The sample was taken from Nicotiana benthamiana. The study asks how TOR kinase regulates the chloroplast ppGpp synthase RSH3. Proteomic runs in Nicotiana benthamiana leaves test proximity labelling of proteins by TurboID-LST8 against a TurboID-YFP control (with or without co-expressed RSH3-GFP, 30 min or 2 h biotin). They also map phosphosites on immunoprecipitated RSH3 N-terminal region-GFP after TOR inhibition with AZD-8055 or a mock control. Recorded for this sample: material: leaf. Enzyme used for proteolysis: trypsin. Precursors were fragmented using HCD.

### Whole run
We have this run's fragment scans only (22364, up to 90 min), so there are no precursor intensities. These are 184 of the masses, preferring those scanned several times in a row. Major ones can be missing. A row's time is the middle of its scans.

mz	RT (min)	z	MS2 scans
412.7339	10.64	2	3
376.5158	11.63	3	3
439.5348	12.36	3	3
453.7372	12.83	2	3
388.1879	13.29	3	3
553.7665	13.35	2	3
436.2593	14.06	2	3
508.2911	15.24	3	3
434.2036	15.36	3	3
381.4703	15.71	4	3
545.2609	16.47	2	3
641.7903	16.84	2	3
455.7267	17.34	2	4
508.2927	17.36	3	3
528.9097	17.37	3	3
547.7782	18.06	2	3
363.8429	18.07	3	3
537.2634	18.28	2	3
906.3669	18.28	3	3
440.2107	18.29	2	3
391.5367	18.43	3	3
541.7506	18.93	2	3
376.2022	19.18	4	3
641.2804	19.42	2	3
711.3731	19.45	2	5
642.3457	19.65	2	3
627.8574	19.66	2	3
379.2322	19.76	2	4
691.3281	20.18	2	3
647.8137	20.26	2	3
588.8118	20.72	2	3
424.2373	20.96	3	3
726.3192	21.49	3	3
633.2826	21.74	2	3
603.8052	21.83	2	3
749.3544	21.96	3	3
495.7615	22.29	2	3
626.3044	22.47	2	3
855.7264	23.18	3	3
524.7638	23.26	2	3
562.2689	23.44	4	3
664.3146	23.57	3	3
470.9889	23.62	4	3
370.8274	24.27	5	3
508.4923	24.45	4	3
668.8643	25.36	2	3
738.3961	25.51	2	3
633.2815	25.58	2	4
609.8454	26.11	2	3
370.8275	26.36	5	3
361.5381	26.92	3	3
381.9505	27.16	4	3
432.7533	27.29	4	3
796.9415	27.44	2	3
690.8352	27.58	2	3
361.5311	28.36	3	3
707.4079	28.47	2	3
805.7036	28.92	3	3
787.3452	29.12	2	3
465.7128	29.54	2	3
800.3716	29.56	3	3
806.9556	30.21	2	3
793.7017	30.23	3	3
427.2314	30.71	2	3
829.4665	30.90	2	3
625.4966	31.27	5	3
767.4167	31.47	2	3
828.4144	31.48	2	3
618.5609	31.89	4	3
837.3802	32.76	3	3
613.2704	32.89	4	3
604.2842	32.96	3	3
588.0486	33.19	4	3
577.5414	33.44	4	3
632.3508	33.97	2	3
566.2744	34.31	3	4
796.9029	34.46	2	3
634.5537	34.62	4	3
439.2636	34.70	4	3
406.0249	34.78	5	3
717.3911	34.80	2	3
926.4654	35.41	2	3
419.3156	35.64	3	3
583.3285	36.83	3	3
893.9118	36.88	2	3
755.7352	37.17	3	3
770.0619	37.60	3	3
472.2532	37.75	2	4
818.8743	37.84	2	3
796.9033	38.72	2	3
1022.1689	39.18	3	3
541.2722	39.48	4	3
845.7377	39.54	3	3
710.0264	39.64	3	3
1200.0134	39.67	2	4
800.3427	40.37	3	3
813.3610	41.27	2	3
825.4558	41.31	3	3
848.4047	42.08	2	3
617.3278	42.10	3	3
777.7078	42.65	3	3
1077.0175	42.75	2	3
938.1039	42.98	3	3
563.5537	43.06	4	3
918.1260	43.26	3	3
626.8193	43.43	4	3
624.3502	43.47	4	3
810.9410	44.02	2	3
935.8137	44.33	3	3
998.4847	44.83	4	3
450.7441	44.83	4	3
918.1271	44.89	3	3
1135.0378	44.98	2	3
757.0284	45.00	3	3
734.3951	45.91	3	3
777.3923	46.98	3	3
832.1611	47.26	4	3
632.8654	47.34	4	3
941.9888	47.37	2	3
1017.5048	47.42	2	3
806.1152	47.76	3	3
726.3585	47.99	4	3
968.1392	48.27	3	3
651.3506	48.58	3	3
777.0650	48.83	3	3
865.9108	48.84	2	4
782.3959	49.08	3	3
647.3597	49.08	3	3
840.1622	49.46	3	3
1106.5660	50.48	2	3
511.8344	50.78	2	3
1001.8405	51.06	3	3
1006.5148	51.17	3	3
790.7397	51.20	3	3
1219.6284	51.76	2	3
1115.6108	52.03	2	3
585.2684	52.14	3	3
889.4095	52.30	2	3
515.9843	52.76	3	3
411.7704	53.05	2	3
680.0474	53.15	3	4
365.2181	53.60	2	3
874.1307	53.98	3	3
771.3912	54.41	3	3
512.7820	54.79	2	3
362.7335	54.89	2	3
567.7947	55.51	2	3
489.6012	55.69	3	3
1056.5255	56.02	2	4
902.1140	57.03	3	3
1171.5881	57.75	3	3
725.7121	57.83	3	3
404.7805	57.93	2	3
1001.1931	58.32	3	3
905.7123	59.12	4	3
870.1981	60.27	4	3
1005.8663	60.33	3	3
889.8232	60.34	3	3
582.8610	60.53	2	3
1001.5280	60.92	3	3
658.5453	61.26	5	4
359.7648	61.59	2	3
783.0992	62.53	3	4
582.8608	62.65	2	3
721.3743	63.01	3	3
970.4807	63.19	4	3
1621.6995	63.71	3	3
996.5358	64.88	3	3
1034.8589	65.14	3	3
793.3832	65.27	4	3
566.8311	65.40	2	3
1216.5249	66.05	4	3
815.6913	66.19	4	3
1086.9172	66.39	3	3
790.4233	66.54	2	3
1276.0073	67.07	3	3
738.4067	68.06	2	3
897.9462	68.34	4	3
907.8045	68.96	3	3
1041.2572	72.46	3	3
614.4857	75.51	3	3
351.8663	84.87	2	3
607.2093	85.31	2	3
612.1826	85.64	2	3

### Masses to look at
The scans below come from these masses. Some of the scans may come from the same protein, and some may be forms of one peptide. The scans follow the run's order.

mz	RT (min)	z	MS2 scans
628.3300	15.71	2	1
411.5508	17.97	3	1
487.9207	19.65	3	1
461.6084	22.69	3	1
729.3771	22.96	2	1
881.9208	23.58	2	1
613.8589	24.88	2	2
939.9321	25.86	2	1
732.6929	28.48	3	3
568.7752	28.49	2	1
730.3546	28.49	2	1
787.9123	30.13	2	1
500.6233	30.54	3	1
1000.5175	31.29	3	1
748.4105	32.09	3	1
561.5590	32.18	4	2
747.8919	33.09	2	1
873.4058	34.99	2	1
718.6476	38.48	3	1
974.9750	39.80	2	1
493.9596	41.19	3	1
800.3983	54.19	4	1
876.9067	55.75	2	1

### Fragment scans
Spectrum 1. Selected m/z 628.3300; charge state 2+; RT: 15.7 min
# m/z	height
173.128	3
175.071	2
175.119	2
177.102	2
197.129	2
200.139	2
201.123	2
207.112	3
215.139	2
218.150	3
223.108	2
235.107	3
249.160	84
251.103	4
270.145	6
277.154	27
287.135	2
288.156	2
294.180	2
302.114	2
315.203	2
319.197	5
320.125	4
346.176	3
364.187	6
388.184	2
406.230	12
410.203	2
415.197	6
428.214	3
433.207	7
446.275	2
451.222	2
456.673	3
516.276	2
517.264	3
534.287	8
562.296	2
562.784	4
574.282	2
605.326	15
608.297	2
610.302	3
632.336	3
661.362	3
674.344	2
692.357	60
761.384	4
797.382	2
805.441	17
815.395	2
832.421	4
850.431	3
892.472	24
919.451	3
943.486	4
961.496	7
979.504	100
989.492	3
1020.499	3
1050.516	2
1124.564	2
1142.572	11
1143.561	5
Peak assignments:
mz,ion
218.150,y2
319.197,y3
406.230,y4
534.287,y5
605.326,y6
692.357,y7
805.441,y8
892.472,y9
979.504,y10
1142.572,y11
277.154,b2
364.187,b3
451.222,b4
850.431,b8
200.139,y2-H2O
201.123,y2-NH3
516.276,y5-H2O
517.264,y5-NH3
674.344,y7-H2O
961.496,y10-H2O
1124.564,y11-H2O
562.784,y11-H2O++
346.176,b3-H2O
433.207,b4-H2O
832.421,b8-H2O
919.451,b9-H2O
1020.499,b10-H2O
249.160,a2
175.071,int(SS)
223.108,int(YS-CO)
251.103,int(YS)
270.145,int(SSI-H2O)
287.135,int(SAQ)
288.156,int(SSI)
388.184,int(AQST)
ID: LYSSISAQSTAK
Confidence in the match: firm, 99%
Competing matches: none

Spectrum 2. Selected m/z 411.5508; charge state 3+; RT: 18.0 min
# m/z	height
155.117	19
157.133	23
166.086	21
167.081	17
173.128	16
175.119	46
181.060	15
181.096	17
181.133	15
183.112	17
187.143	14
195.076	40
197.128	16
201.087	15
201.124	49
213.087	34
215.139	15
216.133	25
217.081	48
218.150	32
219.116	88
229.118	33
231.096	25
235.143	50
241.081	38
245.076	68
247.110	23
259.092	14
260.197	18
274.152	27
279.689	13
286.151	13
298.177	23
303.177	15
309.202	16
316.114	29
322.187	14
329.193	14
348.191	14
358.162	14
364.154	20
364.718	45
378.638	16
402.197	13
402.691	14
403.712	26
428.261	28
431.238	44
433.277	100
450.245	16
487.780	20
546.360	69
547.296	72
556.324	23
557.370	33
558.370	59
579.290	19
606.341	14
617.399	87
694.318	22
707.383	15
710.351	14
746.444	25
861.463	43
Peak assignments:
mz,ion
218.150,y2
433.277,y4
546.360,y5
617.399,y6
309.202,y6++
746.444,y7
861.463,y8
431.238,y8++
487.780,y9++
259.092,b2
201.124,y2-NH3
364.718,y7-H2O++
241.081,b2-H2O
231.096,a2
316.114,int(DEA)
358.162,int(ELD)
ID: EELDEALSKAK
Confidence in the match: firm, 99%
Competing matches: none

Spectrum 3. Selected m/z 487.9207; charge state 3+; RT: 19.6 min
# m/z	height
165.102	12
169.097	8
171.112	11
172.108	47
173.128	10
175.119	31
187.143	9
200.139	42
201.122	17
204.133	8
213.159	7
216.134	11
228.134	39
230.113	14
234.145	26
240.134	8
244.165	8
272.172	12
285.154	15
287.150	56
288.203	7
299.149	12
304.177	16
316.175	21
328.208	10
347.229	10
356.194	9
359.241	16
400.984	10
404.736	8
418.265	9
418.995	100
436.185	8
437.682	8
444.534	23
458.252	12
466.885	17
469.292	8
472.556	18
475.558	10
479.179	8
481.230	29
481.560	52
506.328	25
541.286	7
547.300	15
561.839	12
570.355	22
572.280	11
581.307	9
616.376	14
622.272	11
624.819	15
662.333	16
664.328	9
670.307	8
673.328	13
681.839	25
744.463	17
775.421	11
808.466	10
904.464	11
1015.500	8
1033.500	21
Peak assignments:
mz,ion
234.145,y2
347.229,y3
418.265,y4
547.300,y5
662.333,y6
775.421,y7
904.464,y8
1033.500,y9
581.307,y10++
624.819,y11++
681.839,y12++
216.134,y2-H2O
201.122,y4-NH3++
1015.500,y9-H2O
673.328,y12-NH3++
670.307,b6-NH3
ID: VNSKEELDEALSK
Confidence in the match: firm, 99%
Competing matches: none

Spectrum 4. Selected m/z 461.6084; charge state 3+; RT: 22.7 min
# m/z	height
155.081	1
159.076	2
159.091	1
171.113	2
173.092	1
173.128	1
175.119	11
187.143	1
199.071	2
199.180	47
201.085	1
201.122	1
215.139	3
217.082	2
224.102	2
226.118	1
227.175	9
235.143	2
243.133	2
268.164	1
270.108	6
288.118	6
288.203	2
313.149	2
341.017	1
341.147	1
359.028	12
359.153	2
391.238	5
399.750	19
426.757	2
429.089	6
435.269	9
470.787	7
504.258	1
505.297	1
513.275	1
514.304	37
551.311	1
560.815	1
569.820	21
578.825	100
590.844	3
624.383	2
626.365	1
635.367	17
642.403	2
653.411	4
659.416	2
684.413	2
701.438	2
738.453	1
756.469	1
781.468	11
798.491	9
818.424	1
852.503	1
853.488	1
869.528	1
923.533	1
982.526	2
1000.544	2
Peak assignments:
mz,ion
175.119,y1
701.438,y6
798.491,y7
399.750,y7++
869.528,y8
435.269,y8++
470.787,y9++
514.304,y10++
578.825,y11++
635.367,y12++
227.175,b2
684.413,y6-NH3
781.468,y7-NH3
391.238,y7-NH3++
852.503,y8-NH3
426.757,y8-NH3++
923.533,y9-NH3
505.297,y10-H2O++
569.820,y11-H2O++
626.365,y12-H2O++
199.180,a2
155.081,int(PG)
159.076,int(SA)
171.113,int(GI)
173.128,int(IS-CO)
199.071,int(ES-H2O)
201.122,int(IS)
215.139,int(IE-CO)
217.082,int(ES)
226.118,int(APG)
243.133,int(IE)
268.164,int(PGI)
270.108,int(ESA-H2O)
288.118,int(ESA)
359.153,int(ESAA)
624.383,int(PGIISR)
ID: LIESAAPGIISRR
Confidence in the match: firm, 99%
Competing matches: none

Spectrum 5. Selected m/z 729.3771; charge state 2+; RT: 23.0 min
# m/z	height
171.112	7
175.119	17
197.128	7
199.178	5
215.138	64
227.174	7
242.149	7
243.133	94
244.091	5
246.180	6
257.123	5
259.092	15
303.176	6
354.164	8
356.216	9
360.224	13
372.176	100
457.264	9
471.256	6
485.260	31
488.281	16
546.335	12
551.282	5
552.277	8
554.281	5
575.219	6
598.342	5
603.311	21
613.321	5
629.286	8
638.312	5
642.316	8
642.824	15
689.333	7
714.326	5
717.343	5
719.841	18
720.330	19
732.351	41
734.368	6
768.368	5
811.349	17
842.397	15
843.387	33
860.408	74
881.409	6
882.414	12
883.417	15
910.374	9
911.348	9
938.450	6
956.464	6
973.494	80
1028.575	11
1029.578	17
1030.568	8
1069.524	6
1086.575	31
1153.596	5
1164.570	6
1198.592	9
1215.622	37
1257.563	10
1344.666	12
Peak assignments:
mz,ion
246.180,y2
360.224,y3
488.281,y4
603.311,y5
732.351,y6
860.408,y7
973.494,y8
1086.575,y9
1215.622,y10
1344.666,y11
243.133,b2
372.176,b3
485.260,b4
598.342,b5
471.256,y4-NH3
842.397,y7-H2O
843.387,y7-NH3
956.464,y8-NH3
1198.592,y10-NH3
354.164,b3-H2O
215.138,a2
457.264,a4
227.174,int(LL)
242.149,int(LQ)
244.091,int(DQ)
259.092,int(EE)
356.216,int(ELL)
ID: IEELLQEDQNVK
Confidence in the match: firm, 99%
Competing matches: none

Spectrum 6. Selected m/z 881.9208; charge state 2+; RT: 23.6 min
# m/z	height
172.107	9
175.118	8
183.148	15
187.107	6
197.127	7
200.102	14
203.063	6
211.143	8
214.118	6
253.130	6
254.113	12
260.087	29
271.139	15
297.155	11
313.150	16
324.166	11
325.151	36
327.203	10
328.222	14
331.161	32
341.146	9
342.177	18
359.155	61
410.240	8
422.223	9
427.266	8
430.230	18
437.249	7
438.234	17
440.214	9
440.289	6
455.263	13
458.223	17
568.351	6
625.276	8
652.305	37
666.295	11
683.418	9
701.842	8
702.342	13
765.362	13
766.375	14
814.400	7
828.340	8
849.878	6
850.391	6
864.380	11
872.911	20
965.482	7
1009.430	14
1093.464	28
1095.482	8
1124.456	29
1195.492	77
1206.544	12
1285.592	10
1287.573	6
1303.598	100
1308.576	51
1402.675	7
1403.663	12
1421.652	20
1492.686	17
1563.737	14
Peak assignments:
mz,ion
422.223,y4
666.295,y6
765.362,y7
1009.430,y9
1124.456,y10
1195.492,y11
1308.576,y12
1421.652,y13
1492.686,y14
1563.737,y15
200.102,b2
271.139,b3
342.177,b4
455.263,b5
568.351,b6
1403.663,y13-H2O
253.130,b3-H2O
254.113,b3-NH3
324.166,b4-H2O
325.151,b4-NH3
437.249,b5-H2O
438.234,b5-NH3
172.107,a2
427.266,a5
872.911,prec-H2O++
214.118,int(AAA)
327.203,int(AAAL)
ID: QAAALLADEDVDETSSK
Confidence in the match: firm, 99%
Competing matches: none

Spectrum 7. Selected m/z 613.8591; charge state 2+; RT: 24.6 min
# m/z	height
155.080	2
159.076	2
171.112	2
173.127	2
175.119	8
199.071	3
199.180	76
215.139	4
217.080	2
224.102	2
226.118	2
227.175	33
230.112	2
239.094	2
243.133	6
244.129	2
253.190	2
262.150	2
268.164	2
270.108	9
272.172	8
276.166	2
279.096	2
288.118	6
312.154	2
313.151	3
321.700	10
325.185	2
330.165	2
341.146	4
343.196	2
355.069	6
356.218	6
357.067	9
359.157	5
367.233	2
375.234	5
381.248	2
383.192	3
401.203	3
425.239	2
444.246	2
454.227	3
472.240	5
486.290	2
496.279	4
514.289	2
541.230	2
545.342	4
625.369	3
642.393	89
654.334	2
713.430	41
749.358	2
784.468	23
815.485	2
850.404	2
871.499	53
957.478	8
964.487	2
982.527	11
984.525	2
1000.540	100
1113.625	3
Compared with scan 4, the neutral mass is about 156.10 Da lighter. Recurring here: that scan's b2 and y1. Shifted by that mass, divided by the ion's charge: that scan's y6 to 545.342 (y5 here), y7 to 642.393 (y6 here), y7++ to 321.700 (y6++ here), y8 to 713.430 (y7 here).
Peak assignments:
mz,ion
175.119,y1
262.150,y2
375.234,y3
545.342,y5
642.393,y6
321.700,y6++
713.430,y7
784.468,y8
871.499,y9
1000.540,y10
1113.625,y11
227.175,b2
356.218,b3
514.289,b5
625.369,y6-NH3
982.527,y10-H2O
425.239,b4-H2O
496.279,b5-H2O
199.180,a2
486.290,a5
155.080,int(PG)
159.076,int(SA)
171.112,int(GI)
199.071,int(ES-H2O)
215.139,int(IE-CO)
217.080,int(ES)
226.118,int(APG)
230.112,int(SAA)
243.133,int(IE)
268.164,int(PGI)
270.108,int(ESA-H2O)
288.118,int(ESA)
312.154,int(IES-H2O)
330.165,int(IES)
359.157,int(ESAA)
381.248,int(PGII)
401.203,int(IESA)
ID: LIESAAPGIISR
Confidence in the match: firm, 99%
Competing matches: none

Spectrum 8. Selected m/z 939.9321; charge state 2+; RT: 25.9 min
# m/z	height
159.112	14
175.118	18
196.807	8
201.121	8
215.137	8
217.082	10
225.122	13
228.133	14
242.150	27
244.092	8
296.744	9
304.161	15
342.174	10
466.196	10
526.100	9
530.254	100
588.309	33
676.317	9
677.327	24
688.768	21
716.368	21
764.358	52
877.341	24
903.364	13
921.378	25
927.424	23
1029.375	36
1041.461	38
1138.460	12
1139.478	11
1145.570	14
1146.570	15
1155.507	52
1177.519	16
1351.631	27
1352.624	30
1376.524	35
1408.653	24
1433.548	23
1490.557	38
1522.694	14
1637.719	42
Peak assignments:
mz,ion
175.118,y1
304.161,y2
530.254,y4
677.327,y5
764.358,y6
927.424,y7
1041.461,y8
1155.507,y9
1351.631,y11
676.317,y11++
1408.653,y12
1522.694,y13
1637.719,y14
242.150,b2
225.122,b2-NH3
244.092,int(QD)
1352.624,y11 isotope
ID: IQDNGPVNNYSFPEER
Confidence in the match: firm, 99%
Competing matches: none

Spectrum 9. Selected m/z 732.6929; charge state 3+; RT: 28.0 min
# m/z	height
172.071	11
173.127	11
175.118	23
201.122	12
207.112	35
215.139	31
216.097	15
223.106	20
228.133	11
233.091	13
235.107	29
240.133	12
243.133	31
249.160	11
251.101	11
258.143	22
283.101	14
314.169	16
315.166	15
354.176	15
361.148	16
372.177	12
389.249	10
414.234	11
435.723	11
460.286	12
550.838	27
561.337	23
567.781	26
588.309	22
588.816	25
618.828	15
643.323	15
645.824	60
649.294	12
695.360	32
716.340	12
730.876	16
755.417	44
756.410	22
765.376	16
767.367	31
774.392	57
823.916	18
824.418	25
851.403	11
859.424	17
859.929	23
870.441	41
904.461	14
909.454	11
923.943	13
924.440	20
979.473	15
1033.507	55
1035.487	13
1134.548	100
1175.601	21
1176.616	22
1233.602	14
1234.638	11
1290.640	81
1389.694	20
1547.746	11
Peak assignments:
mz,ion
1175.601,y10
588.309,y10++
1290.640,y11
645.824,y11++
767.367,y13++
823.916,y14++
859.424,y15++
923.943,y16++
235.107,b2
258.143,y2-NH3
207.112,a2
314.169,int(IEA)
588.816,y10++ isotope
824.418,y14++ isotope
859.929,y15++ isotope
924.440,y16++ isotope
ID: AYIEALNEDPVQYRADAQK selected as M+2
Confidence in the match: fair, 80%
Competing matches: none

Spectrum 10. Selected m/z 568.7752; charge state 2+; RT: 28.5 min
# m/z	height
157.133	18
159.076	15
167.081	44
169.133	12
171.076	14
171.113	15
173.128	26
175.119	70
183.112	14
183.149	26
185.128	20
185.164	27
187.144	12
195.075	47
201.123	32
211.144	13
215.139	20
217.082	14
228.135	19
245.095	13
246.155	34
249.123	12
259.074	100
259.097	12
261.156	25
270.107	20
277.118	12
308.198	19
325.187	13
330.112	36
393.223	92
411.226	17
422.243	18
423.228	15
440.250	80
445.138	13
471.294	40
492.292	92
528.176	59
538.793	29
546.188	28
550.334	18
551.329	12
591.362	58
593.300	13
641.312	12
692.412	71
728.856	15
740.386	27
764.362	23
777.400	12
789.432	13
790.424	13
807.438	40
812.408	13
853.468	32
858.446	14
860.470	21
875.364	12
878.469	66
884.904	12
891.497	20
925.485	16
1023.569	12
Peak assignments:
mz,ion
175.119,y1
246.155,y2
393.223,y3
492.292,y4
591.362,y5
692.412,y6
807.438,y7
878.469,y8
259.074,b2
330.112,b3
445.138,b4
546.188,b5
789.432,y7-H2O
860.470,y8-H2O
195.075,b2-CH4SO
528.176,b5-H2O
173.128,int(TV-CO)
183.112,int(TV-H2O)
201.123,int(TV)
217.082,int(DT)
ID: [Gln->pyro-Glu]-QM[Oxidation]ADTVVFAR
Confidence in the match: firm, 99%
Competing matches: none

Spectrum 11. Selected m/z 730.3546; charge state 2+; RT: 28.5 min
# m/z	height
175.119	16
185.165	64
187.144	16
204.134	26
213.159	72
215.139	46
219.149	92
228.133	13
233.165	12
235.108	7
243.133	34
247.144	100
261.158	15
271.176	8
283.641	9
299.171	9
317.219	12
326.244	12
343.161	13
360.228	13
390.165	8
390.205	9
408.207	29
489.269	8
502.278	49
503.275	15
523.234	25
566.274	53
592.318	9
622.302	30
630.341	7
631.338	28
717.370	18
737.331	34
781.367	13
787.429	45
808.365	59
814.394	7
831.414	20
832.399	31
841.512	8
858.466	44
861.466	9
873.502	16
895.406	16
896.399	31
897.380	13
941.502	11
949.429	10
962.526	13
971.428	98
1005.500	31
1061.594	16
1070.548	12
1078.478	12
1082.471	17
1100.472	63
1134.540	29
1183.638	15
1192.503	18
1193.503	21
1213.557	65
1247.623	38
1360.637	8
Peak assignments:
mz,ion
408.207,y4
523.234,y5
622.302,y6
737.331,y7
808.365,y8
971.428,y9
1100.472,y10
1213.557,y11
247.144,b2
360.228,b3
489.269,b4
1082.471,y10-H2O
219.149,a2
ID: VFLEYADVDSSSK
Confidence in the match: firm, 99%
Competing matches: none

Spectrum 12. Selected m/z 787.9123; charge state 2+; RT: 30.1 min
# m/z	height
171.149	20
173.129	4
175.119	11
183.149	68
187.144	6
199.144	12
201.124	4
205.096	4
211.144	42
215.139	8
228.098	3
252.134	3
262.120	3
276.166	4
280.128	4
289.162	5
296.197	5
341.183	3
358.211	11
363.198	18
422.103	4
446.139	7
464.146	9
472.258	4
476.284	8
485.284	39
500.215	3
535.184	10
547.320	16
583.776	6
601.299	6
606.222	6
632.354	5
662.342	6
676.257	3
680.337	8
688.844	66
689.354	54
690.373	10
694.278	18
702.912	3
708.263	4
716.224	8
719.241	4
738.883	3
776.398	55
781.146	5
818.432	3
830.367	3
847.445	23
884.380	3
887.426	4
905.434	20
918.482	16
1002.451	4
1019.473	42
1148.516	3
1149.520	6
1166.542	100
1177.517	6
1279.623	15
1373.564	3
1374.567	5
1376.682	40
Peak assignments:
mz,ion
175.119,y1
276.166,y2
363.198,y3
476.284,y4
547.320,y5
662.342,y6
776.398,y7
905.434,y8
1019.473,y9
1166.542,y10
583.776,y10++
1279.623,y11
1376.682,y12
688.844,y12++
199.144,b2
296.197,b3
887.426,y8-H2O
1002.451,y9-NH3
1149.520,y10-NH3
680.337,y12-NH3++
171.149,a2
173.129,int(IS-CO)
183.149,int(PI-CO)
201.124,int(IS)
211.144,int(PI)
262.120,int(FN)
358.211,int(PIF)
472.258,int(PIFN)
601.299,int(PIFNE)
ID: VVPIFNENDAISTR
Confidence in the match: firm, 99%
Competing matches: none

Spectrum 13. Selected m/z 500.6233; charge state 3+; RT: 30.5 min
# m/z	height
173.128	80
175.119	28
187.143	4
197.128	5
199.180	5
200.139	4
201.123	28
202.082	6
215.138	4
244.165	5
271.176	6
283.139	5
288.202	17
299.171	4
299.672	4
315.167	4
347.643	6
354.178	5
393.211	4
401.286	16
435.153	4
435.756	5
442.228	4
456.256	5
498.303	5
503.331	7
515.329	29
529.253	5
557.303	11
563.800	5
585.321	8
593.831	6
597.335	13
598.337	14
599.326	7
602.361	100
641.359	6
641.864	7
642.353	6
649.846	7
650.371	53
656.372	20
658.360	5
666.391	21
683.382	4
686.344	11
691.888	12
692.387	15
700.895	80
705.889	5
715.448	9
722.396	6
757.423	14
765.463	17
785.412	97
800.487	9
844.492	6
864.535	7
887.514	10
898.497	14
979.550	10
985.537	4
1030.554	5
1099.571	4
Peak assignments:
mz,ion
175.119,y1
288.202,y2
401.286,y3
515.329,y4
602.361,y5
715.448,y6
844.492,y7
1030.554,y9
593.831,y10++
650.371,y11++
700.895,y12++
201.123,b2
271.176,b5++
656.372,b6
785.412,b7
393.211,b7++
898.497,b8
985.537,b9
1099.571,b10
498.303,y4-NH3
585.321,y10-NH3++
641.864,y11-NH3++
691.888,y12-H2O++
692.387,y12-NH3++
173.128,a2
757.423,a7
187.143,int(TI-CO)
197.128,int(TI-H2O)
202.082,int(SN)
215.138,int(TI)
315.167,int(ISN)
456.256,int(IRAD)
ID: VTIRADEISNIIR
Confidence in the match: firm, 99%
Competing matches: none
Probable co-eluting peptide: TVTAM[Oxidation]DVVYSLKR, 3+, precursor 500.27. Ions: y4 503.331, y5 666.391, y6 765.463, y8 979.550

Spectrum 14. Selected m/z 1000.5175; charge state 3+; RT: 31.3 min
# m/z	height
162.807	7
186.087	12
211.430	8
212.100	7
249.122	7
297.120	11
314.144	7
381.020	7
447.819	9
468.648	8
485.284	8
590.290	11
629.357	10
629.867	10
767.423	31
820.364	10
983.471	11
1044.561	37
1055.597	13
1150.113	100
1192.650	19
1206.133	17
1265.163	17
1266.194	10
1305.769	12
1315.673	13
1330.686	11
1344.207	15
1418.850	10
Peak assignments:
mz,ion
1055.597,y9
1192.650,y10
1044.561,y18++
1150.113,y20++
186.087,b2
314.144,b3
297.120,b3-NH3
ID: ANQGTTQPNPEQESVLLHAQQQIALQR
Confidence in the match: good, 90%
Competing matches: none

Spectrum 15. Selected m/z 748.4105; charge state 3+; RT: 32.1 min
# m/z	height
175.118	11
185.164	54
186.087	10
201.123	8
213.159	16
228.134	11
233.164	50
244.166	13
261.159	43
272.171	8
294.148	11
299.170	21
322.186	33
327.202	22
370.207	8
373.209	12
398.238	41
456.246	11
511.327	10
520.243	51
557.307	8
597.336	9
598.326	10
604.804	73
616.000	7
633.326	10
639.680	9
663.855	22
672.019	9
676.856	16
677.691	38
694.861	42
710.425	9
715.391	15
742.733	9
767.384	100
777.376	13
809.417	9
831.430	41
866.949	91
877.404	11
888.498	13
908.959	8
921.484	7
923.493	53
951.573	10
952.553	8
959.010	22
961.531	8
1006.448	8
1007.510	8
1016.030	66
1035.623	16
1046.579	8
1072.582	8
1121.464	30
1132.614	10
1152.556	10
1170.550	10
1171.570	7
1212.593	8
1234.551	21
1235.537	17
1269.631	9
Peak assignments:
mz,ion
175.118,y1
322.186,y2
809.417,y7
604.804,y11++
767.384,y14++
831.430,y15++
866.949,y16++
923.493,y17++
959.010,y18++
639.680,y18+++
1016.030,y19++
677.691,y19+++
1072.582,y20++
213.159,b2
327.202,b3
398.238,b4
511.327,b5
1035.623,b10
1007.510,y19-NH3++
185.164,a2
742.733,prec-NH3+++
186.087,int(NA)
201.123,int(IS)
228.134,int(IN)
299.170,int(INA)
370.207,int(NALA)
ID: VINALAKPIDGRGEISASEFR
Confidence in the match: firm, 99%
Competing matches: none

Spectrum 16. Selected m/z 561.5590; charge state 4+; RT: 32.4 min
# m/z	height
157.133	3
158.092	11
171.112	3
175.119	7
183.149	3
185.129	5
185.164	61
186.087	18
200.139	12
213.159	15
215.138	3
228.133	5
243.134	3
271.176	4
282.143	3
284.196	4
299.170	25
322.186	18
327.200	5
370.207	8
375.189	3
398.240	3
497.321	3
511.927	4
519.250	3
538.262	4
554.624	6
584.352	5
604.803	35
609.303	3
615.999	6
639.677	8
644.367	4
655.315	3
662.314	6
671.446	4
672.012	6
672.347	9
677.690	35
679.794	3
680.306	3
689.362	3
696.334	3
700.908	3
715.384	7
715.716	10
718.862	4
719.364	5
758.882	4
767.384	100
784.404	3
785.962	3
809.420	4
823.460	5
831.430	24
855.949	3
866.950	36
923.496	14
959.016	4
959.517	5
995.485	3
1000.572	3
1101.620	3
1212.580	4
Same neutral mass as scan 15, at another charge and at about the same time. The peaks in common include that scan's y11++, y14++, y15++, y16++, y17++, y18++, y18+++ and y19+++.
Peak assignments:
mz,ion
175.119,y1
322.186,y2
538.262,y4
609.303,y5
696.334,y6
809.420,y7
995.485,y9
604.803,y11++
662.314,y12++
718.862,y13++
767.384,y14++
511.927,y14+++
831.430,y15++
554.624,y15+++
866.950,y16++
923.496,y17++
615.999,y17+++
959.016,y18++
639.677,y18+++
677.690,y19+++
715.384,y20+++
213.159,b2
327.200,b3
398.240,b4
158.092,y1-NH3
758.882,y14-NH3++
185.164,a2
157.133,int(AL-CO)
185.129,int(AL)
186.087,int(NA)
200.139,int(AK)
215.138,int(EI-CO)
228.133,int(IN)
243.134,int(EI)
299.170,int(INA)
370.207,int(NALA)
715.716,y20+++ isotope
719.364,y13++ isotope
959.517,y18++ isotope
ID: VINALAKPIDGRGEISASEFR
Confidence in the match: firm, 99%
Competing matches: none

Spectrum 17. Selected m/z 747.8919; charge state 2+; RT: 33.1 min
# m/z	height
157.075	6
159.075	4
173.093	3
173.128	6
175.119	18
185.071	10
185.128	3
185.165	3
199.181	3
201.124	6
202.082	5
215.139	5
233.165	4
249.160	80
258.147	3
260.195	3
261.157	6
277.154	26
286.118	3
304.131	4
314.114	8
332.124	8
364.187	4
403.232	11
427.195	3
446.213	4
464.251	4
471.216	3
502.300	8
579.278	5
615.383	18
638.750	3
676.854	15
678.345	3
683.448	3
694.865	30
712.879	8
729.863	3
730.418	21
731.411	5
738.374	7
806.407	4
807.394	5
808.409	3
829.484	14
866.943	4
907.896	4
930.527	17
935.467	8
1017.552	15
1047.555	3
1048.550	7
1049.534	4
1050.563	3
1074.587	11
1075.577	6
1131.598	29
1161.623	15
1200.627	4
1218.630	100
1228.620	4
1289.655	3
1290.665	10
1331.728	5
Peak assignments:
mz,ion
175.119,y1
403.232,y3
502.300,y4
615.383,y5
730.418,y6
829.484,y7
930.527,y8
1017.552,y9
1074.587,y10
1131.598,y11
1218.630,y12
1331.728,y13
277.154,b2
364.187,b3
1200.627,y12-H2O
249.160,a2
173.128,int(LS-CO)
201.124,int(LS)
202.082,int(SGG)
258.147,int(LSG)
ID: YLSGGSTVDLVLDR
Confidence in the match: firm, 99%
Competing matches: none

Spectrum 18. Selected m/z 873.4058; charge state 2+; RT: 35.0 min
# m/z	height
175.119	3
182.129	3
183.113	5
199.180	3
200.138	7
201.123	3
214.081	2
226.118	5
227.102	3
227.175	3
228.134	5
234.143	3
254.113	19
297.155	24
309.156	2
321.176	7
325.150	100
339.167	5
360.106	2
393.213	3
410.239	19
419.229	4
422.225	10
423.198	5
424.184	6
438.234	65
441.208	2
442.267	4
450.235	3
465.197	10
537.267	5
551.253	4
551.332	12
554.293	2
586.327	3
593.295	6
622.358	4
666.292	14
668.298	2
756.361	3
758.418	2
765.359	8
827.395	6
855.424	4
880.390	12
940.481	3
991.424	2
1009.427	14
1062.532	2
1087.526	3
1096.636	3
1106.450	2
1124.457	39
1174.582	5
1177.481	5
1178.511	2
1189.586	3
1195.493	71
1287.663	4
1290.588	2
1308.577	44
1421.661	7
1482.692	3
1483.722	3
Compared with scan 6, the neutral mass is about 17.03 Da lighter. Recurring here: scan 6's y4, y6, y7, y9, y10, y11, y12 and y13. Moved by the same mass: scan 6's b3 to 254.113, b4 to 325.150, b5 to 438.234.
Peak assignments:
mz,ion
234.143,y2
321.176,y3
422.225,y4
666.292,y6
765.359,y7
880.390,y8
1009.427,y9
1124.457,y10
1195.493,y11
1308.577,y12
1421.661,y13
254.113,b3
325.150,b4
438.234,b5
622.358,b7
991.424,y9-H2O
1106.450,y10-H2O
1177.481,y11-H2O
1178.511,b12-NH3
226.118,a3
297.155,a4
410.239,a5
199.180,int(LL-CO)
227.175,int(LL)
360.106,int(DED)
ID: [Gln->pyro-Glu]-QAAALLADEDVDETSSK
Confidence in the match: firm, 99%
Competing matches: none

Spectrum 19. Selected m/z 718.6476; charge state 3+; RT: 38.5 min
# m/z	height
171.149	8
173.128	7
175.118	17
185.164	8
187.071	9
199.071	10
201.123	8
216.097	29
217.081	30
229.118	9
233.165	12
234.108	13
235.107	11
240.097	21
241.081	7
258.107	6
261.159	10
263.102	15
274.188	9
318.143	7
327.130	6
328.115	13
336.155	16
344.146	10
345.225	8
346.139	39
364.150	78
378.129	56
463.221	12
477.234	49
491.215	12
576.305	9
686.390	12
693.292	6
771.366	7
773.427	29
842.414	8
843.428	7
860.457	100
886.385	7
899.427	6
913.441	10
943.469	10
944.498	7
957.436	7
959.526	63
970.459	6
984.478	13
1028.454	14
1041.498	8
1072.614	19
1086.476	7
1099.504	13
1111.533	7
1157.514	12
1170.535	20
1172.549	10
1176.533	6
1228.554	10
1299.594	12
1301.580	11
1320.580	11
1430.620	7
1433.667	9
Peak assignments:
mz,ion
234.108,y2
263.102,b2
378.129,b3
491.215,b4
693.292,b6
1320.580,b12
1433.667,b13
216.097,y2-H2O
217.081,y2-NH3
235.107,a2
463.221,a4
ID: FDDLMAAAAERELGDGEEQS
Confidence in the match: good, 90%
Competing matches: none

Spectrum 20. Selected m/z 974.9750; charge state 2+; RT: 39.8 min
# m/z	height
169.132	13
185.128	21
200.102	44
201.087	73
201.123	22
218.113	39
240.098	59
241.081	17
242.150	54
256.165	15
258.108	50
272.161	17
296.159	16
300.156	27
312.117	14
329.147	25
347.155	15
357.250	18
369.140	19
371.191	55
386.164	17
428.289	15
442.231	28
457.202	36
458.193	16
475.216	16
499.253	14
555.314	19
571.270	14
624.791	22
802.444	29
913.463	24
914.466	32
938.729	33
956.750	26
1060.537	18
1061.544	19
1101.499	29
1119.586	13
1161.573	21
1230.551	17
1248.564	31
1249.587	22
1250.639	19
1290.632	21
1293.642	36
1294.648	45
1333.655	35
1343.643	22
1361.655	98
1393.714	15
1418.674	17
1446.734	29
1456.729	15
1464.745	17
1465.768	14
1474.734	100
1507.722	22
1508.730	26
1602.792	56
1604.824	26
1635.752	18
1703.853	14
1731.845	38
Peak assignments:
mz,ion
218.113,y2
347.155,y3
475.216,y4
1119.586,y9
1250.639,y10
1507.722,y12
201.087,b2
442.231,b4
571.270,b5
1101.499,b9
1248.564,b10
624.791,b10++
1361.655,b11
1474.734,b12
1602.792,b13
1731.845,b14
200.102,y2-H2O
329.147,y3-H2O
457.202,y4-H2O
458.193,y4-NH3
296.159,b3-H2O
1230.551,b10-H2O
1343.643,b11-H2O
1456.729,b12-H2O
1333.655,a11
1446.734,a12
1703.853,a14
185.128,int(AI)
240.098,int(QE-H2O)
242.150,int(IQ)
258.108,int(QE)
371.191,int(IQE)
386.164,int(QEQ)
499.253,int(IQEQ)
1508.730,y12 isotope
ID: EAIQEQMDRFILQEQA
Confidence in the match: firm, 99%
Competing matches: none

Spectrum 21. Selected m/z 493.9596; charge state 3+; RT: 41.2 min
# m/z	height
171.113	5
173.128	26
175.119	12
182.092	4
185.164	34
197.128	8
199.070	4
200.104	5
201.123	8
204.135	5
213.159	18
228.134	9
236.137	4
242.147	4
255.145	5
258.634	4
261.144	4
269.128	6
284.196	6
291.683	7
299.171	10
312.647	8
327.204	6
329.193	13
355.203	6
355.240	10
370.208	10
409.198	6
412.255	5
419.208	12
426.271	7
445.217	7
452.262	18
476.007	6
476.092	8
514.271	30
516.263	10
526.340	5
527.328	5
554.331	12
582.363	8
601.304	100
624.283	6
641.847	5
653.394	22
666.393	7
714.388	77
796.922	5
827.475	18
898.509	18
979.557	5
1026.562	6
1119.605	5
Peak assignments:
mz,ion
175.119,y1
329.193,y3
514.271,y5
601.304,y6
714.388,y7
827.475,y8
898.509,y9
1026.562,y10
213.159,b2
284.196,b3
355.240,b4
582.363,b6
653.394,b7
255.145,y2-NH3
185.164,a2
171.113,int(AV)
173.128,int(LS-CO)
200.104,int(QA)
201.123,int(LS)
228.134,int(VQ)
242.147,int(AAV)
299.171,int(AVQ)
370.208,int(AAVQ)
412.255,int(VQAL)
426.271,int(QALL)
ID: VLAAVQALLSGQGPR
Confidence in the match: firm, 99%
Competing matches: none

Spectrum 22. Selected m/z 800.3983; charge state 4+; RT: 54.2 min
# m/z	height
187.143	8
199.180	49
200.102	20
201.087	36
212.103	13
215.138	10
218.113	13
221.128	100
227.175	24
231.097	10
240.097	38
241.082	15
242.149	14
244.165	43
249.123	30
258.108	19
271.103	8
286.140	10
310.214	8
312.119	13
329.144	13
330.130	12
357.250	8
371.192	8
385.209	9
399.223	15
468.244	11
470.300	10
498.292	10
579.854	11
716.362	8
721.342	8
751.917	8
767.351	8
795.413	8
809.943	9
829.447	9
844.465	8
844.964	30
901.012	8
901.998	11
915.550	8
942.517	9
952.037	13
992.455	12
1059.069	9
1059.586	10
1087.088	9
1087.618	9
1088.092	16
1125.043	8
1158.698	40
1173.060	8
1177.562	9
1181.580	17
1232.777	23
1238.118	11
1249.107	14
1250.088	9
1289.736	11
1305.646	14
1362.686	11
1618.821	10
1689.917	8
Peak assignments:
mz,ion
218.113,y2
249.123,b2
992.455,b9
1362.686,b12
1249.107,b21++
1305.646,b22++
200.102,y2-H2O
201.087,y2-NH3
329.144,y3-H2O
330.130,y3-NH3
221.128,a2
371.192,int(IQE)
385.209,int(AEAL)
ID: TFTEEAEALLKEAIQEQM[Oxidation]DRFILQEQA selected as M+1
Confidence in the match: tentative, 60%
Competing matches: none

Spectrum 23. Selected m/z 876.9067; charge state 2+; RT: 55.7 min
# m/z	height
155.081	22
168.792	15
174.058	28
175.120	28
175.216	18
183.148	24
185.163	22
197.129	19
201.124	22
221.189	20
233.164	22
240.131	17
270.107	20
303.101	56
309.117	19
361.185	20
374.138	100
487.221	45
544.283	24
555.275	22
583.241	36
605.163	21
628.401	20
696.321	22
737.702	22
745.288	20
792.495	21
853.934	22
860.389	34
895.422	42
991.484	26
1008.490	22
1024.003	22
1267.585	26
Peak assignments:
mz,ion
583.241,y5
696.321,y6
895.422,y8
1008.490,y9
174.058,b1
303.101,b2
374.138,b3
487.221,b4
991.484,y9-NH3
201.124,int(LS)
ID: [Acetyl]-MEAIEELAQLSDSM[Oxidation]K
Confidence in the match: firm, 99%
Competing matches: none

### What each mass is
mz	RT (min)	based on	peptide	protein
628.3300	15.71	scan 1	LYSSISAQSTAK	dynamin GTPase (A0A1U7W067)
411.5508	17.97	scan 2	EELDEALSKAK	Thioredoxin-like protein CDSP32, chloroplastic (A0A1U7VUN9)
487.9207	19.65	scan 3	VNSKEELDEALSK	Thioredoxin-like protein CDSP32, chloroplastic (A0A1U7VUN9)
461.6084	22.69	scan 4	LIESAAPGIISRR	atpA
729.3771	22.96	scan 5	IEELLQEDQNVK	dynamin GTPase (A0A1U7W067)
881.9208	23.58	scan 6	QAAALLADEDVDETSSK	dynamin GTPase (A0A1U7W067)
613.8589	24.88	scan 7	LIESAAPGIISR	atpA
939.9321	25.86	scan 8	IQDNGPVNNYSFPEER	G3BP-like protein isoform X1 (A0A1S3YY96)
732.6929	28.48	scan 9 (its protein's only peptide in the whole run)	AYIEALNEDPVQYRADAQK selected as M+2 (uncertain)	Protein THYLAKOID FORMATION1, chloroplastic (A0A1U7WJD5), if the peptide is right (rests on one peptide)
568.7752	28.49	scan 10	[Gln->pyro-Glu]-QM[Oxidation]ADTVVFAR	Thioredoxin-like protein CDSP32, chloroplastic (A0A1U7VUN9)
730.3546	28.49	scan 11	VFLEYADVDSSSK	Splicing factor U2af large subunit (A0A1U7XSX2)
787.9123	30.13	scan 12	VVPIFNENDAISTR	Delta-1-pyrroline-5-carboxylate synthase (A0A1S4AGF4)
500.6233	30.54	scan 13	VTIRADEISNIIR	atpA
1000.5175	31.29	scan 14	ANQGTTQPNPEQESVLLHAQQQIALQR	Splicing factor U2af large subunit (A0A1U7XSX2)
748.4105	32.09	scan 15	VINALAKPIDGRGEISASEFR	atpA
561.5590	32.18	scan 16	VINALAKPIDGRGEISASEFR	atpA
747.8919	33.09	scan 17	YLSGGSTVDLVLDR	XTH
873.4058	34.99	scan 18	[Gln->pyro-Glu]-QAAALLADEDVDETSSK	dynamin GTPase (A0A1U7W067)
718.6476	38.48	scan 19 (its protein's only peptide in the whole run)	FDDLMAAAAERELGDGEEQS	Uncharacterized protein At2g34160-like isoform X1 (A0A1U7WN78) (rests on one peptide)
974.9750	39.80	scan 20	EAIQEQMDRFILQEQA	atpA
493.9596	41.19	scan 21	VLAAVQALLSGQGPR	dynamin GTPase (A0A1U7W067)
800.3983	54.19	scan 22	TFTEEAEALLKEAIQEQM[Oxidation]DRFILQEQA selected as M+1 (uncertain)	atpA, if the peptide is right
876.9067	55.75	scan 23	[Acetyl]-MEAIEELAQLSDSM[Oxidation]K	dynamin GTPase (A0A1U7W067)

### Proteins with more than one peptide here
- Scans 1, 5, 6, 18, 21 and 23: 5 peptides of dynamin GTPase (LOC104223654, A0A1U7W067, Nicotiana sylvestris). These scans cover residues 1-32, 212-226 and 777-800 of its 916 residues.
- Scans 2, 3 and 10: 3 peptides of Thioredoxin-like protein CDSP32, chloroplastic (LOC104220822, A0A1U7VUN9, Nicotiana sylvestris). These scans cover residues 71-85 and 228-237 of its 295 residues.
- Scans 4, 7, 13, 15, 16 and 20: 5 peptides of ATP synthase subunit alpha, chloroplastic (atpA, Q3C1H4, Nicotiana sylvestris). These scans cover residues 2-14, 108-141 and 492-507 of its 507 residues. Scan 22 may belong here too.
- Scans 11 and 14: 2 peptides of Splicing factor U2af large subunit (LOC104240831, A0A1U7XSX2, Nicotiana sylvestris). These scans cover residues 415-441 and 509-521 of its 553 residues.